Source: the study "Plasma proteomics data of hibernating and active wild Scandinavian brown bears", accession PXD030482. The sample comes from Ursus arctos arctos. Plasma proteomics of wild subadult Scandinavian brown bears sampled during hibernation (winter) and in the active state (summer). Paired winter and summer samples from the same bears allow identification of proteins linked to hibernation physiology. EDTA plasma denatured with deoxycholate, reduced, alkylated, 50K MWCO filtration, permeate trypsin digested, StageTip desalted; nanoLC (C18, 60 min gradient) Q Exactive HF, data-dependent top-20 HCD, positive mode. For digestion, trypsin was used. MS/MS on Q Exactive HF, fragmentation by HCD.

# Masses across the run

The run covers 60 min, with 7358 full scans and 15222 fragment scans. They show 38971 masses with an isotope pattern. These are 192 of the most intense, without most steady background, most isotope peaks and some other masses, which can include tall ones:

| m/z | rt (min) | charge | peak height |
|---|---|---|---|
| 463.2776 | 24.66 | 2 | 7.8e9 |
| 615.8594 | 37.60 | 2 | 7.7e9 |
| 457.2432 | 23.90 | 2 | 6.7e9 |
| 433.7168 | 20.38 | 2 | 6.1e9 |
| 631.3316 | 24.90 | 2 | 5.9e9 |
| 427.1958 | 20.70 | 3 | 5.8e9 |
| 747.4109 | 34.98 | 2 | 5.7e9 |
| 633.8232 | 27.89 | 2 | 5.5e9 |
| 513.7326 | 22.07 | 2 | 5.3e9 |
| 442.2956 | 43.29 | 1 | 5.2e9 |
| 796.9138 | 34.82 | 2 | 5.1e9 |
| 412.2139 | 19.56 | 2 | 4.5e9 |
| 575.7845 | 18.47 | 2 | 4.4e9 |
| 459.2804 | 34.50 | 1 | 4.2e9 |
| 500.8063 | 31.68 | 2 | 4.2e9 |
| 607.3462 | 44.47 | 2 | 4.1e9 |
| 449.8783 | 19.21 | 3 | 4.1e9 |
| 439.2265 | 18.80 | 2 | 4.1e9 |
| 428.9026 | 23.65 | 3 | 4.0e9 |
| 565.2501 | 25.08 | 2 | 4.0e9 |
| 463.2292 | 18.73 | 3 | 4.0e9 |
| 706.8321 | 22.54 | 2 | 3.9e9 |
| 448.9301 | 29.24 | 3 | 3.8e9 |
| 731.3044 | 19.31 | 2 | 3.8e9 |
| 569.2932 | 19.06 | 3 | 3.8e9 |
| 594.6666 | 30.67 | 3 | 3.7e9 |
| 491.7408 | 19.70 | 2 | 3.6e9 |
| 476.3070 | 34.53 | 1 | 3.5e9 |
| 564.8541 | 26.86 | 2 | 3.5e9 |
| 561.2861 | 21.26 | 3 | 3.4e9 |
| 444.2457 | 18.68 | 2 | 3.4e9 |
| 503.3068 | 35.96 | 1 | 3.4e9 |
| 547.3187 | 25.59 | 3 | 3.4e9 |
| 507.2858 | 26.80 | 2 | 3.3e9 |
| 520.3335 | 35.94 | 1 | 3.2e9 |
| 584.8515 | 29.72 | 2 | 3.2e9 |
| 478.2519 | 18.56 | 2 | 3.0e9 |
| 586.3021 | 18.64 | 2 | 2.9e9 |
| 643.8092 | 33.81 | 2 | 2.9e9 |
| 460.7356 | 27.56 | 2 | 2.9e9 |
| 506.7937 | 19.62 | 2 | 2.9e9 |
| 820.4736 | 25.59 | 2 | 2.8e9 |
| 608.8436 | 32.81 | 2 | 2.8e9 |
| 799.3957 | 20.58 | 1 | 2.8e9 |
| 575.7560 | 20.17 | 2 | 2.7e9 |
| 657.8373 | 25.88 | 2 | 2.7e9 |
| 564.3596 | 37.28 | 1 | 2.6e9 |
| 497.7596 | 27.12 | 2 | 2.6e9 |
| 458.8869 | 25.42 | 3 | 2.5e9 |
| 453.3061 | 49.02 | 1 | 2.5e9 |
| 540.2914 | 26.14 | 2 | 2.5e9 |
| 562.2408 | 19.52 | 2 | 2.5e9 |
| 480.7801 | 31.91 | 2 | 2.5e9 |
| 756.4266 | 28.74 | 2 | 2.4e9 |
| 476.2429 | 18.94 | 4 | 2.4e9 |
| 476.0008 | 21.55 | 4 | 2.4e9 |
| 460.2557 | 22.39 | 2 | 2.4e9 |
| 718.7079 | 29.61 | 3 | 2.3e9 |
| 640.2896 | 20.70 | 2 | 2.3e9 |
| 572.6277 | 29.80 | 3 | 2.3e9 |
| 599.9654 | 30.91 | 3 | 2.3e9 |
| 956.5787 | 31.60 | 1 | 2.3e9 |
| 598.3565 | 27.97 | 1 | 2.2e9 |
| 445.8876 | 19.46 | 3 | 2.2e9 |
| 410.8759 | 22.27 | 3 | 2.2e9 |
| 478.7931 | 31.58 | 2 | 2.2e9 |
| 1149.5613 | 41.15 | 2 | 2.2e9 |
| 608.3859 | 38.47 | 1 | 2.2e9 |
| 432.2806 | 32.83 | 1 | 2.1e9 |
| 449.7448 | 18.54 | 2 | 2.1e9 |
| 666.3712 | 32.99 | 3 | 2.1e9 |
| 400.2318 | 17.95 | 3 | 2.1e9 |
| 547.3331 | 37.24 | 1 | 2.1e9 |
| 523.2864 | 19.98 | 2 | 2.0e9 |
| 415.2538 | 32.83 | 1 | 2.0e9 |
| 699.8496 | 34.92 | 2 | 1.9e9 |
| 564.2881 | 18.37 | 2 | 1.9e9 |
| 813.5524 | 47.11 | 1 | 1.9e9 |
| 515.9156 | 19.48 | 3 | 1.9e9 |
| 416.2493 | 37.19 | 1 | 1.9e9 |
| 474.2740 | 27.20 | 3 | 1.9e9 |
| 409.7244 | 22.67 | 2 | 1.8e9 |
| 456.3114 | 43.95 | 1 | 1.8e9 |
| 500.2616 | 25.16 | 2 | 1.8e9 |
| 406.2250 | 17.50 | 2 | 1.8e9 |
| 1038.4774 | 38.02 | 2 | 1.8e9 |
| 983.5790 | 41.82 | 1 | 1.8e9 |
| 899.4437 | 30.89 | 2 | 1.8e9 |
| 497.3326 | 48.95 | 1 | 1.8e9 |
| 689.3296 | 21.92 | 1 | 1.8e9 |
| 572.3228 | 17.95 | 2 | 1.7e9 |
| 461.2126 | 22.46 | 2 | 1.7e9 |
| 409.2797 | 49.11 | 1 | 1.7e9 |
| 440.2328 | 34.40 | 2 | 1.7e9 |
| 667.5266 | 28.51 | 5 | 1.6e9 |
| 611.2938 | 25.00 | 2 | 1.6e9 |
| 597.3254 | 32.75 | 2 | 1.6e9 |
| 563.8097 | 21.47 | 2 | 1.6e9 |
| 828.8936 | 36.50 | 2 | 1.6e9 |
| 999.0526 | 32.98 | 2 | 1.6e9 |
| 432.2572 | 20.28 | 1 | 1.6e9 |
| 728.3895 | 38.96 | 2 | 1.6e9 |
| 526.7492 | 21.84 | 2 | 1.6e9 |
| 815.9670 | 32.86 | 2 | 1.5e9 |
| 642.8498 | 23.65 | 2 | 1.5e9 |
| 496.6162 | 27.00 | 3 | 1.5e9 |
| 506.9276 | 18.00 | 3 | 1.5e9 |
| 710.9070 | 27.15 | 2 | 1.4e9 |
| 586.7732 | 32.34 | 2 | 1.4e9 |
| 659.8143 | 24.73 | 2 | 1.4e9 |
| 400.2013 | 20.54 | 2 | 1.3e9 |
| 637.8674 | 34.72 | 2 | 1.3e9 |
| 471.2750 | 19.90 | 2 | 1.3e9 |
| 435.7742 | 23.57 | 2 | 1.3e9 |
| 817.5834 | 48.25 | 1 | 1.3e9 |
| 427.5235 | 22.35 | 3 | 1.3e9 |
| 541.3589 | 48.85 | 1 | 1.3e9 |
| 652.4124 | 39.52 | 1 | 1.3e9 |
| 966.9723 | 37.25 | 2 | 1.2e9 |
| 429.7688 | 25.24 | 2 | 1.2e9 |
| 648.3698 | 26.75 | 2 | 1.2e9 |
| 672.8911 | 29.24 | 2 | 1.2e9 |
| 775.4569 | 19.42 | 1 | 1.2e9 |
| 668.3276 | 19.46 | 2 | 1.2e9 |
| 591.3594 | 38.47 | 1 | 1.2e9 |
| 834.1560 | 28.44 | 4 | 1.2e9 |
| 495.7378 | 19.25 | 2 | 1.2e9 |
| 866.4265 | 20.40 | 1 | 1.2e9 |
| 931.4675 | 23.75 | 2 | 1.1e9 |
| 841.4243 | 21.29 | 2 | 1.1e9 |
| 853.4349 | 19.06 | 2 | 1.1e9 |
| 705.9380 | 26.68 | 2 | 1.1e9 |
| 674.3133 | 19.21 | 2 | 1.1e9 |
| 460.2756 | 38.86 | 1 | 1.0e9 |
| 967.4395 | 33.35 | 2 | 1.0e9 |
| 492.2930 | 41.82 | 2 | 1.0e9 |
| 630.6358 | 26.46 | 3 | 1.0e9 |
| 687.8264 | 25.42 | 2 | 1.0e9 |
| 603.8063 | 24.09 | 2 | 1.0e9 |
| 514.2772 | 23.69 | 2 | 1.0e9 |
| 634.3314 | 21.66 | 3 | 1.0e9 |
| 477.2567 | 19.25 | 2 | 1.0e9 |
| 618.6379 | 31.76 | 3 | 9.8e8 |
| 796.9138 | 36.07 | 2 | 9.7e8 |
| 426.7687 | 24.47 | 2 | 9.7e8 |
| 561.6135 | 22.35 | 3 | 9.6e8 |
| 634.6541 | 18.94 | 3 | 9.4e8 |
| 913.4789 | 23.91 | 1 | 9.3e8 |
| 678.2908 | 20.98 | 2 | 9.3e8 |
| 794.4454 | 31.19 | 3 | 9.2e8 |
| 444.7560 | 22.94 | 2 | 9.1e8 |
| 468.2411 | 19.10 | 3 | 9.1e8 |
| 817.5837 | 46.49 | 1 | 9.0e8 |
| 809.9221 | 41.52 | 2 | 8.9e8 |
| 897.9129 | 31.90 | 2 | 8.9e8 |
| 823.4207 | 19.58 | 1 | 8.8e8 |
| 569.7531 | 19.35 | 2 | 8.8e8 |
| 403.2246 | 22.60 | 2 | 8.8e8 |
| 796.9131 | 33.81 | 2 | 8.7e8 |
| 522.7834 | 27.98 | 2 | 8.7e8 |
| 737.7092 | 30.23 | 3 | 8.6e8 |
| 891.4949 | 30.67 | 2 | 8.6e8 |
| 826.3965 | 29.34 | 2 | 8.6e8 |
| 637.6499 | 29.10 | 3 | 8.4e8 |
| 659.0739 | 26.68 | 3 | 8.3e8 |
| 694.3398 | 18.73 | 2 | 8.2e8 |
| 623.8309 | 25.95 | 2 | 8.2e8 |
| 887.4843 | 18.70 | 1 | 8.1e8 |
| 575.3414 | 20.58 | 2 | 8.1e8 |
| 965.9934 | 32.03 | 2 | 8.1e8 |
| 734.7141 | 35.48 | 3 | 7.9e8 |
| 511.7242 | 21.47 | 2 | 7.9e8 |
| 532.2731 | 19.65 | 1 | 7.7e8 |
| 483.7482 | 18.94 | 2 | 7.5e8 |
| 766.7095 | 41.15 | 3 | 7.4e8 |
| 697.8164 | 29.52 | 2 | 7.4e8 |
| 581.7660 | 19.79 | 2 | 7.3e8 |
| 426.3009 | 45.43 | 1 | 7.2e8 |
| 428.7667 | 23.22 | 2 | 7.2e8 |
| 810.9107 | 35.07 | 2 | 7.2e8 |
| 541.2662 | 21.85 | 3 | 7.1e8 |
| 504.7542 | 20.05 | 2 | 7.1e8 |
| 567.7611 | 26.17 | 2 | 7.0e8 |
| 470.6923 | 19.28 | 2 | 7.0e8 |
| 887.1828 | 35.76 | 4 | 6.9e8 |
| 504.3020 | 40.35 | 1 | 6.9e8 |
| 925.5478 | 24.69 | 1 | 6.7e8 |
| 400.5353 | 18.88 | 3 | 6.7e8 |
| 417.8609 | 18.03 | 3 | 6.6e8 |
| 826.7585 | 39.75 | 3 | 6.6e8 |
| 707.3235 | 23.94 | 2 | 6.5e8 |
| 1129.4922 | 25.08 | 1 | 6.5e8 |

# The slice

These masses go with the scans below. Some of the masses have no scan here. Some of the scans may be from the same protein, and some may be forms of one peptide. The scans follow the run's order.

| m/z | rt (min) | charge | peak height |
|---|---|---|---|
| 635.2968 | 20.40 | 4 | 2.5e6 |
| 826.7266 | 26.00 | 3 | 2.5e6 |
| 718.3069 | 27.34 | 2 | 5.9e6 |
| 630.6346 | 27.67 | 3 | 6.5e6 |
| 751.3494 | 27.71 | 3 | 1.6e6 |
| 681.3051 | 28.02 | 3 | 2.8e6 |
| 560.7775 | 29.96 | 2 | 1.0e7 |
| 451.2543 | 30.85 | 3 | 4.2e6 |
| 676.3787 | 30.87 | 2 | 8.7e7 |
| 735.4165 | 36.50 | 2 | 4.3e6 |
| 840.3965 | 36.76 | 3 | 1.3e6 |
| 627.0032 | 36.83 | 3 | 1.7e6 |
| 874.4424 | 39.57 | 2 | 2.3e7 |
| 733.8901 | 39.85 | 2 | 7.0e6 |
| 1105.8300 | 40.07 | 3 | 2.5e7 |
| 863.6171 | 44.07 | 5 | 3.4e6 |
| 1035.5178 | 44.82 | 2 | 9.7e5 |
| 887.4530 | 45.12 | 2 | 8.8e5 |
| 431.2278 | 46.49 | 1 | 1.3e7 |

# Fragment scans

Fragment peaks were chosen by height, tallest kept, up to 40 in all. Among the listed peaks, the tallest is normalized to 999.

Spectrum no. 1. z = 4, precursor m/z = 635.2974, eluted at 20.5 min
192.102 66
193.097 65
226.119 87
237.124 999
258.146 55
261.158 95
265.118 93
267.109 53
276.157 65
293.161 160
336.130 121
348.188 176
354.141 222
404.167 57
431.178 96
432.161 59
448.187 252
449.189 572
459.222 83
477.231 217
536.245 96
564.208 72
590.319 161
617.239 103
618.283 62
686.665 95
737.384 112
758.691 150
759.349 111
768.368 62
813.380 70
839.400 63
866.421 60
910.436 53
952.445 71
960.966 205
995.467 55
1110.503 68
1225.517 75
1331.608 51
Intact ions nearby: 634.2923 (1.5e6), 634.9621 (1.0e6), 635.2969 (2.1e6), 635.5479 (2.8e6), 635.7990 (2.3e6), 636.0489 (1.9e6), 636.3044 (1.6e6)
Ions assigned: 237.124 is a2, 258.146 is internal EK, 261.158 is y2, 265.118 is b2, 267.109 is internal EH, 336.130 is internal SEH-18, 348.188 is y3, 354.141 is internal SEH, 459.222 is y4-18, 477.231 is y4, 590.319 is y5, 686.665 is y17^3+, 737.384 is y6, 758.691 is y19^3+, 839.400 is y14-17^2+, 866.421 is y7, 952.445 is y16-17^2+, 960.966 is y16^2+, 995.467 is y8, 1110.503 is y9, 1225.517 is y10
Call: TYSEHPEKVNKDDEEFIESNK (99%)

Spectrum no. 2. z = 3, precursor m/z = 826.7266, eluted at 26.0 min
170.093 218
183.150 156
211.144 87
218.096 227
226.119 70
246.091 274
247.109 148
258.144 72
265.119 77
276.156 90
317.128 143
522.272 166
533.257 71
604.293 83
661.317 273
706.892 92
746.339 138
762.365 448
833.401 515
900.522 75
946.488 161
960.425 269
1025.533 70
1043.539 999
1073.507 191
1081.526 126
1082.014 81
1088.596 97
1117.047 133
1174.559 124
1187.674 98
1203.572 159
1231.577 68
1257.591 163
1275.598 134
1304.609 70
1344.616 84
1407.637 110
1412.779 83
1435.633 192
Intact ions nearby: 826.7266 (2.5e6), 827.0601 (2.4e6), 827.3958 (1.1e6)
Ions assigned: 183.150 is internal PL-28, 211.144 is internal PL, 218.096 is a2, 246.091 is b2, 258.144 is y2-18, 276.156 is y2, 317.128 is b3, 522.272 is y10^2+, 533.257 is y4, 604.293 is y5, 661.317 is y6, 762.365 is y7, 833.401 is y8, 946.488 is y9, 960.425 is b9, 1025.533 is y10-18, 1043.539 is y10, 1073.507 is b10, 1081.526 is y20^2+, 1117.047 is y21^2+, 1174.559 is b11, 1203.572 is y11, 1257.591 is b12-18, 1275.598 is b12, 1304.609 is y12, 1407.637 is a13, 1435.633 is b13
Call: NMATGDRVDITTC(cam)PLATGAQEEK (99%)

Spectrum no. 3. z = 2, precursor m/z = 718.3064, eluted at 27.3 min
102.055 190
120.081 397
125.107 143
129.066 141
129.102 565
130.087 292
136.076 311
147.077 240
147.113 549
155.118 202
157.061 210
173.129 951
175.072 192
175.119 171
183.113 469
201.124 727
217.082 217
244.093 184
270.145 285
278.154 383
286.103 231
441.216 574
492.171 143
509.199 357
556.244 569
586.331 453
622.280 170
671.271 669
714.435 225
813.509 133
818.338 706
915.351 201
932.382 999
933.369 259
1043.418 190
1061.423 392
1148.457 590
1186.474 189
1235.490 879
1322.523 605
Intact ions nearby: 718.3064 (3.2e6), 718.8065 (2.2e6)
Ions assigned: 102.055 is immonium E, 120.081 is immonium F, 129.102 is y1-18, 130.087 is y1-17, 136.076 is immonium Y, 147.077 is internal SS-28, 147.113 is y1, 157.061 is internal SS-18, 173.129 is a2, 175.072 is internal SS, 183.113 is b2-18, 201.124 is b2, 217.082 is internal SE, 244.093 is internal EN, 270.145 is b3-18, 278.154 is y2, 441.216 is y3, 492.171 is internal NFDD, 556.244 is y4, 671.271 is y5, 818.338 is y6, 915.351 is y7-17, 932.382 is y7, 1043.418 is y8-18, 1061.423 is y8, 1148.457 is y9, 1235.490 is y10, 1322.523 is y11
Call: LSSSENFDDYMK (99%)

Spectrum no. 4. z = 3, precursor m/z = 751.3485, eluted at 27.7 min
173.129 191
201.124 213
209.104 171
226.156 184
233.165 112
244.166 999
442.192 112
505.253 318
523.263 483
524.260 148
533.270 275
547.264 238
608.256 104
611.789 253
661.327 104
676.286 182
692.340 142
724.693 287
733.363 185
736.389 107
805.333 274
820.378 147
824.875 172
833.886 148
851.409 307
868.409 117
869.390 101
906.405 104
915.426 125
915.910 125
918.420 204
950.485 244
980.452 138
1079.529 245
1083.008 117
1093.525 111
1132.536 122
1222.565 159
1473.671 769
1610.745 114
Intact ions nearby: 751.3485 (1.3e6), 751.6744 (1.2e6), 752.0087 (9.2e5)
Ions assigned: 442.192 is internal PASAD, 676.286 is y5, 805.333 is y6, 918.420 is y7, 1083.008 is y19^2+, 1132.536 is y9, 1473.671 is y12, 1610.745 is y13
Call: SPASADIHPEDTLLEENEER (90%)

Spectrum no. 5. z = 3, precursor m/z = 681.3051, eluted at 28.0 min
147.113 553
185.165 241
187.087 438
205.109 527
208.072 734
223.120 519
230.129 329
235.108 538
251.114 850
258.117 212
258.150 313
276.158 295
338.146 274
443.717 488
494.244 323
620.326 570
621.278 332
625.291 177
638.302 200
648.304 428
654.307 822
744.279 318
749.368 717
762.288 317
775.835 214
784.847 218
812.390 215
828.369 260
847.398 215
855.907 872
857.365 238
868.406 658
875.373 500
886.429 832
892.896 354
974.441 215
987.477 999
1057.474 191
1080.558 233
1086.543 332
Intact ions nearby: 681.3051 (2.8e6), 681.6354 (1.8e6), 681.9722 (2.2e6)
Ions assigned: 147.113 is y1, 230.129 is a2, 621.278 is y10^2+, 828.369 is y14^2+, 892.896 is y15^2+
Call: AWEDALDGYC(cam)DREQSVK (90%)

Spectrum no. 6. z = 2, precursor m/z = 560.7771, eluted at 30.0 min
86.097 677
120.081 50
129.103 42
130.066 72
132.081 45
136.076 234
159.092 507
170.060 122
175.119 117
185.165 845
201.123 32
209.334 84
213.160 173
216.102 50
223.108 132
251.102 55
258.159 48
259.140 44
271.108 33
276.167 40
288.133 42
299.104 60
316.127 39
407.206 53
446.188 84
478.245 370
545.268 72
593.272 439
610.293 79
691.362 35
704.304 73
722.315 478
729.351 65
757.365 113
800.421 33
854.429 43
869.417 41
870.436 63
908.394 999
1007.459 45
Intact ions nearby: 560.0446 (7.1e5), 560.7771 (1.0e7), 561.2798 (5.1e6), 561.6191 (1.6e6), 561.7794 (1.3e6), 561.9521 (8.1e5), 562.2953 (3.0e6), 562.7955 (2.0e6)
Ions assigned: 86.097 is immonium L/I, 159.092 is immonium W, 175.119 is y1, 185.165 is a2, 213.160 is b2, 258.159 is y2-18, 259.140 is y2-17, 276.167 is y2, 288.133 is y5-18^2+, 316.127 is internal WE, 407.206 is y3, 446.188 is y7-17^2+, 478.245 is y4, 593.272 is y5, 704.304 is y6-18, 722.315 is y6, 908.394 is y7, 1007.459 is y8
Call: LVWEDAMTR (99%)

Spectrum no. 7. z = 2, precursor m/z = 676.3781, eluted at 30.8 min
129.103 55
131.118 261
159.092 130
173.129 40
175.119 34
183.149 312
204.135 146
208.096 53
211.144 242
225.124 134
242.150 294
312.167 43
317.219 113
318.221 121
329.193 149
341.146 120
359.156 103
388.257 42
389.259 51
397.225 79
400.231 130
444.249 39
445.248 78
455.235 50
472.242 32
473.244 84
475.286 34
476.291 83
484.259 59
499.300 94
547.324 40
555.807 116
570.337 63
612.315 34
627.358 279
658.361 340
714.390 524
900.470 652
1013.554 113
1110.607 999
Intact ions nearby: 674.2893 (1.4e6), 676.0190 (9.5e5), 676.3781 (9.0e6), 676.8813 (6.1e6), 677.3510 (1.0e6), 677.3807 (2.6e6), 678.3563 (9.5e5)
Ions assigned: 159.092 is immonium W, 175.119 is y1, 183.149 is internal PL-28, 211.144 is internal PL, 225.124 is b2-17, 242.150 is b2, 312.167 is y3-17, 329.193 is y3, 397.225 is internal PLW, 400.231 is y4, 484.259 is internal PLWS, 499.300 is y5, 555.807 is y11^2+, 570.337 is y6, 612.315 is internal PLWSGA, 627.358 is y7, 714.390 is y8, 900.470 is y9, 1013.554 is y10, 1110.607 is y11
Call: LQPLWSGAVAPGR (99%)

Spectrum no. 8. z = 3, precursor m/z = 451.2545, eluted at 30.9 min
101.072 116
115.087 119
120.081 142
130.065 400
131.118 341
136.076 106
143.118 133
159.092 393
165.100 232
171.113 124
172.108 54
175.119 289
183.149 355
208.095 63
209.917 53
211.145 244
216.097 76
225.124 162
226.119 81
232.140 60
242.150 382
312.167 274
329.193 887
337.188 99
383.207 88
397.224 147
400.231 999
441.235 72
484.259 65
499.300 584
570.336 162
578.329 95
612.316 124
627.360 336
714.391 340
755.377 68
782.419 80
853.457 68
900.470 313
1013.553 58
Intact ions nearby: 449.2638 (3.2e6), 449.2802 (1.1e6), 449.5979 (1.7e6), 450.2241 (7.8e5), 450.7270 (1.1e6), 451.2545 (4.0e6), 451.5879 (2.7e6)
The same neutral mass as scan 7, in a different charge state and at about the same time. Shared peaks include scan 7's y3, y4, y5, y6, y7, y8, y9 and y10.
Ions assigned: 101.072 is immonium Q, 143.118 is internal AV-28, 159.092 is immonium W, 165.100 is y3^2+, 171.113 is internal AV, 175.119 is y1, 183.149 is internal PL-28, 211.145 is internal PL, 216.097 is internal SGA, 225.124 is b2-17, 226.119 is internal QP, 232.140 is y2, 242.150 is b2, 312.167 is y3-17, 329.193 is y3, 383.207 is y4-17, 397.224 is internal PLW, 400.231 is y4, 484.259 is internal PLWS, 499.300 is y5, 570.336 is y6, 612.316 is internal PLWSGA, 627.360 is y7, 714.391 is y8, 782.419 is b7, 853.457 is b8, 900.470 is y9, 1013.553 is y10
Call: LQPLWSGAVAPGR (99%)

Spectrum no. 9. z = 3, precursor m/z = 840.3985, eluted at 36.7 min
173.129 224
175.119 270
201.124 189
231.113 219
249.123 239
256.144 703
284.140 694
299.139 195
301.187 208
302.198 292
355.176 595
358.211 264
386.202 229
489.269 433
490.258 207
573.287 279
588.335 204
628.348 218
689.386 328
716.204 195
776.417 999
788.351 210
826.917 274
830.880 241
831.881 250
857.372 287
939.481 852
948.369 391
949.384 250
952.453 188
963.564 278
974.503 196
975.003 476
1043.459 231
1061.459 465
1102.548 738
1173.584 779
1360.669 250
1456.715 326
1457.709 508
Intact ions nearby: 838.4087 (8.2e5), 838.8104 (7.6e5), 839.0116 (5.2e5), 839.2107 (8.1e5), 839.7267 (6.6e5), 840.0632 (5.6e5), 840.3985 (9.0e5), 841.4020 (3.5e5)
Ions assigned: 173.129 is internal TV-28, 201.124 is internal TV, 256.144 is internal PW-28, 284.140 is internal PW, 355.176 is internal PWA, 358.211 is a5, 386.202 is b5, 489.269 is y4, 588.335 is y5, 689.386 is y6, 776.417 is y7, 788.351 is b9, 939.481 is y8, 948.369 is b10, 1043.459 is b11-18, 1061.459 is b11, 1102.548 is y9, 1173.584 is y10, 1456.715 is y12, 1457.709 is y12 isotope
Call: SGAGIEDSAC(cam)IPWAYYSTVDQVK as its M+2 isotope (99%)

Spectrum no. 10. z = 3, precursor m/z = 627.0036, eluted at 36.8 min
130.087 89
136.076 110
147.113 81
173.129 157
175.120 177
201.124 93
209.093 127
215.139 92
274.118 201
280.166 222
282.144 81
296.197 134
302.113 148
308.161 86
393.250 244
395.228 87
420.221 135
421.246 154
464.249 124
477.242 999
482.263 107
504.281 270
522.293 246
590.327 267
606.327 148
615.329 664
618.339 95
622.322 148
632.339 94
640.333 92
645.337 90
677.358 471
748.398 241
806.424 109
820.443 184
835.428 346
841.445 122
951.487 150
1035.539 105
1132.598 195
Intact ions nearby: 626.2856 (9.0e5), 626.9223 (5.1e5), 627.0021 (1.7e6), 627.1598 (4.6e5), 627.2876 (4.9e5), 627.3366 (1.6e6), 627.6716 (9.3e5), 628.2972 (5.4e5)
Ions assigned: 130.087 is y1-17, 147.113 is y1, 522.293 is y10-18^2+, 606.327 is b12-18^2+, 615.329 is b12^2+, 632.339 is y12^2+, 806.424 is b16-18^2+, 1132.598 is b11
Call: STPKAETTTKSPTPTTTK as its M+2 isotope (40%)

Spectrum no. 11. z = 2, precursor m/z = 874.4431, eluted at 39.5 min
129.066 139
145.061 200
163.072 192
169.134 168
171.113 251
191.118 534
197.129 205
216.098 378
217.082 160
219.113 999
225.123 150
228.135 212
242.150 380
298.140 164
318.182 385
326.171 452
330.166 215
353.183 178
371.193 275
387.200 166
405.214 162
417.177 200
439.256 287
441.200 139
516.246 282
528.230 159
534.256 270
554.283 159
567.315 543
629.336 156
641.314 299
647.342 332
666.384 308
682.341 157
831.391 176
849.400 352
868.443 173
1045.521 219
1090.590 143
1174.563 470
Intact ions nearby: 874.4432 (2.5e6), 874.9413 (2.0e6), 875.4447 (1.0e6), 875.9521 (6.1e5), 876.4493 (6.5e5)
Ions assigned: 129.066 is internal AG, 145.061 is y2-18, 163.072 is y2, 169.134 is internal PV-28, 171.113 is internal VA, 191.118 is a2, 197.129 is internal PV, 216.098 is y3-18, 217.082 is internal SE, 219.113 is b2, 228.135 is internal QV, 242.150 is internal LQ, 318.182 is b3, 326.171 is internal PVE, 330.166 is internal SEL, 353.183 is internal ELQ-18, 371.193 is internal ELQ, 387.200 is b4-18, 405.214 is b4, 439.256 is internal PVEL, 441.200 is internal DPVE, 516.246 is b5-18, 534.256 is b5, 567.315 is internal PVELQ, 629.336 is b6-18, 647.342 is b6, 666.384 is internal PVELQV, 831.391 is b8-18, 849.400 is b8, 1045.521 is b10, 1174.563 is b11
Call: AFVSELSDPVELQVAGS (99%)

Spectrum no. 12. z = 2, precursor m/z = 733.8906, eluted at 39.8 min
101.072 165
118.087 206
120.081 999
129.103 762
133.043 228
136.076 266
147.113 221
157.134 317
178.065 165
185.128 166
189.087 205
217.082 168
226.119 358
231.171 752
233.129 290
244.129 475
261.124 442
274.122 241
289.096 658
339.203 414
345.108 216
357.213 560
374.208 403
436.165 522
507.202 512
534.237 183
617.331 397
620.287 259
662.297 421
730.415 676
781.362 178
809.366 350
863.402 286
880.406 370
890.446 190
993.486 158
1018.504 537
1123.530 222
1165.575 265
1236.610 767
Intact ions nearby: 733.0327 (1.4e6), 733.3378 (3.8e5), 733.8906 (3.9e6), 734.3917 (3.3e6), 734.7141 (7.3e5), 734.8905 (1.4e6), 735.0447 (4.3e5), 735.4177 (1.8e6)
Ions assigned: 101.072 is immonium Q, 118.087 is y1, 120.081 is immonium F, 133.043 is immonium C(cam), 136.076 is immonium Y, 157.134 is internal AI-28, 185.128 is internal AI, 226.119 is b2-18, 231.171 is y2, 233.129 is internal PY-28, 244.129 is b2, 261.124 is internal PY, 274.122 is internal IC(cam), 289.096 is internal C(cam)Q, 339.203 is b3-18, 357.213 is b3, 374.208 is internal LPY, 436.165 is internal C(cam)QF, 507.202 is internal C(cam)QFA, 534.237 is internal PYIC(cam), 617.331 is b5, 662.297 is internal PYIC(cam)Q, 730.415 is b6, 809.366 is internal PYIC(cam)QF, 890.446 is b7, 1018.504 is b8, 1165.575 is b9, 1236.610 is b10
Call: DKLPYIC(cam)QFAIV (99%)

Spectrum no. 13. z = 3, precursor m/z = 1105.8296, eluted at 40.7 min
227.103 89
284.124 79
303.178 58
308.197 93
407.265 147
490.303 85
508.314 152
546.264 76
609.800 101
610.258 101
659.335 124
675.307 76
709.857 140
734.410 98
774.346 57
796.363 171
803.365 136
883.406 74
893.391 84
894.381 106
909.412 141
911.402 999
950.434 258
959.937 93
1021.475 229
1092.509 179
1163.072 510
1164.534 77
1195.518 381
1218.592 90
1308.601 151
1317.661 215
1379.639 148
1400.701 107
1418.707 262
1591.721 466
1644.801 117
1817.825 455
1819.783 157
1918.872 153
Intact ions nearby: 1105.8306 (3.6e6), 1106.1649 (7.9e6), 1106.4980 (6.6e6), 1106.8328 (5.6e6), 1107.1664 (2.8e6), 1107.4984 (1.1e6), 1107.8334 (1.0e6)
Ions assigned: no ion series assigned
Call: none found

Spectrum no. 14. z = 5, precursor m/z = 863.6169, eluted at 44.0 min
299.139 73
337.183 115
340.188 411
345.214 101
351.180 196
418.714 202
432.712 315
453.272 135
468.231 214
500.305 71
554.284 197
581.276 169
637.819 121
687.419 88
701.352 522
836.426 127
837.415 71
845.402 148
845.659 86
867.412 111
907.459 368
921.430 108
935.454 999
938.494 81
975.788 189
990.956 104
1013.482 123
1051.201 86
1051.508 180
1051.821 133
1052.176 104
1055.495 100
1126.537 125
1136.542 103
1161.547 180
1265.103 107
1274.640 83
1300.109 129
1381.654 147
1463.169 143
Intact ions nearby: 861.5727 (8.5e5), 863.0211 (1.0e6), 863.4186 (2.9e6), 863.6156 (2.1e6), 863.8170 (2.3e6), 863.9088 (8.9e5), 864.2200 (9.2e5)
Ions assigned: no ion series assigned
Call: unassigned

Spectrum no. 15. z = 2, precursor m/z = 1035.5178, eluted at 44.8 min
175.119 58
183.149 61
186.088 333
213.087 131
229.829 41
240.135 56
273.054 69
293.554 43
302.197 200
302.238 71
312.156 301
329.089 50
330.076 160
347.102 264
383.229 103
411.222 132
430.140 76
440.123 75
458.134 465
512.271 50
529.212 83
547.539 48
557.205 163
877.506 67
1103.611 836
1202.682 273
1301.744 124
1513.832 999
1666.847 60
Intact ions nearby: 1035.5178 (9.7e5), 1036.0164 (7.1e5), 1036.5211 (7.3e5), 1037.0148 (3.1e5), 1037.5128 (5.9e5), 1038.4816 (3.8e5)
Ions assigned: 175.119 is y1, 186.088 is internal GQ, 213.087 is internal PD, 273.054 is b2, 312.156 is internal VPD, 330.076 is b3, 411.222 is internal VPDV, 430.140 is a4, 440.123 is b4-18, 458.134 is b4, 529.212 is a5, 557.205 is b5, 877.506 is y7, 1103.611 is y9, 1202.682 is y10, 1301.744 is y11, 1513.832 is y13
Call: C(pyrocam)EGQVPDVVPEVTFELLR (75%)

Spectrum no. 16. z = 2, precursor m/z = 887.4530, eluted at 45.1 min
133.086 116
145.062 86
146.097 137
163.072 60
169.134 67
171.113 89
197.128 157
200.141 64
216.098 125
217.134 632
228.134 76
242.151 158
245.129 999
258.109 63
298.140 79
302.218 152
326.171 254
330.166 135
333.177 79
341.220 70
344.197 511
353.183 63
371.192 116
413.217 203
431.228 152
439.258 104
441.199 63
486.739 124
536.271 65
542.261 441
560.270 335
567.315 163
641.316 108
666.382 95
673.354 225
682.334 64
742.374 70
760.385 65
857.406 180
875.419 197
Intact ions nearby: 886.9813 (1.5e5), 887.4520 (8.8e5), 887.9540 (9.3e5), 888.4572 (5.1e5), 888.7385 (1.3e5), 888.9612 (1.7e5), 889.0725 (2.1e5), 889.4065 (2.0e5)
Relative to scan 11, this peptide measures about 26.02 Da heavier. Recurring here: scan 11's y2. Moved by the same mass: that scan's b2 to 245.129, b3 to 344.197, b4 to 431.228, b5 to 560.270, b6 to 673.354.
Ions assigned: 145.062 is y2-18, 163.072 is y2, 169.134 is internal PV-28, 171.113 is internal VA, 197.128 is internal PV, 200.141 is internal QV-28, 216.098 is y3-18, 217.134 is a2, 228.134 is internal QV, 242.151 is internal LQ, 245.129 is b2, 326.171 is internal PVE, 330.166 is internal SEL, 333.177 is y4, 341.220 is internal LQV, 344.197 is b3, 353.183 is internal ELQ-18, 371.192 is internal ELQ, 413.217 is b4-18, 431.228 is b4, 439.258 is internal PVEL, 441.199 is internal DPVE, 542.261 is b5-18, 560.270 is b5, 567.315 is internal PVELQ, 666.382 is internal PVELQV, 673.354 is b6, 742.374 is b7-18, 760.385 is b7, 857.406 is b8-18, 875.419 is b8
Call: (+26)-AFVSELSDPVELQVAGS (90%)

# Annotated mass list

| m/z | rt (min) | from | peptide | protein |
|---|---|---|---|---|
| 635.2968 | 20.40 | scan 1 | TYSEHPEKVNKDDEEFIESNK | ferroxidase (A0A452QU26) |
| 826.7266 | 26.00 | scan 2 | NMATGDRVDITTC(cam)PLATGAQEEK | CST6 |
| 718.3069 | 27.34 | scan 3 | LSSSENFDDYMK | FABP4 |
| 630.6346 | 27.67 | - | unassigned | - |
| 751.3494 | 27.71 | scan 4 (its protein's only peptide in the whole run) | SPASADIHPEDTLLEENEER | PARVB (rests on one peptide) |
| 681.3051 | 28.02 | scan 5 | AWEDALDGYC(cam)DREQSVK | ECM1 |
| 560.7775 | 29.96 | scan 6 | LVWEDAMTR | ECM1 |
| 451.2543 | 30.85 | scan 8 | LQPLWSGAVAPGR | A1BG |
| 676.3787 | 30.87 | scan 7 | LQPLWSGAVAPGR | A1BG |
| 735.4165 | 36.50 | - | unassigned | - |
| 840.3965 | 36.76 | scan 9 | SGAGIEDSAC(cam)IPWAYYSTVDQVK as its M+2 isotope | ferroxidase (A0A452QU26) |
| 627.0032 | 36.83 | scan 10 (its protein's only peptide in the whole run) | STPKAETTTKSPTPTTTK as its M+2 isotope (only a guess) | PRG4, if the peptide is right (rests on one peptide) |
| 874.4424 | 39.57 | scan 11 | AFVSELSDPVELQVAGS | A1BG |
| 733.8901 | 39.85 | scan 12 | DKLPYIC(cam)QFAIV | CLEC3B |
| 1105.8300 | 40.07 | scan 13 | unassigned | - |
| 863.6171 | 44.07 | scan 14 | unassigned | - |
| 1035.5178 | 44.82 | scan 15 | C(pyrocam)EGQVPDVVPEVTFELLR (uncertain) | a variant or close relative of A1BG, if the peptide is right |
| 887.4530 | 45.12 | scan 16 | (+26)-AFVSELSDPVELQVAGS | A1BG |
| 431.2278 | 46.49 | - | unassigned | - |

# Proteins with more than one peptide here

- Scans 1 and 9: 2 peptides of ferroxidase (CP, A0A452QU26, Ursus americanus). These scans cover residues 856-878 and 928-948 of its 1056 residues.
- Scans 5 and 6: 2 peptides of Extracellular matrix protein 1 (ECM1, A0A384CHP2, Ursus maritimus). These scans cover residues 237-245 and 363-379 of its 542 residues.
- Scans 7, 8, 11 and 16: 2 peptides of Alpha-1-B glycoprotein (A1BG, A0A452RZP9, Ursus americanus). These scans cover residues 471-483 and 549-565 of its 565 residues. Scan 15 may belong here too.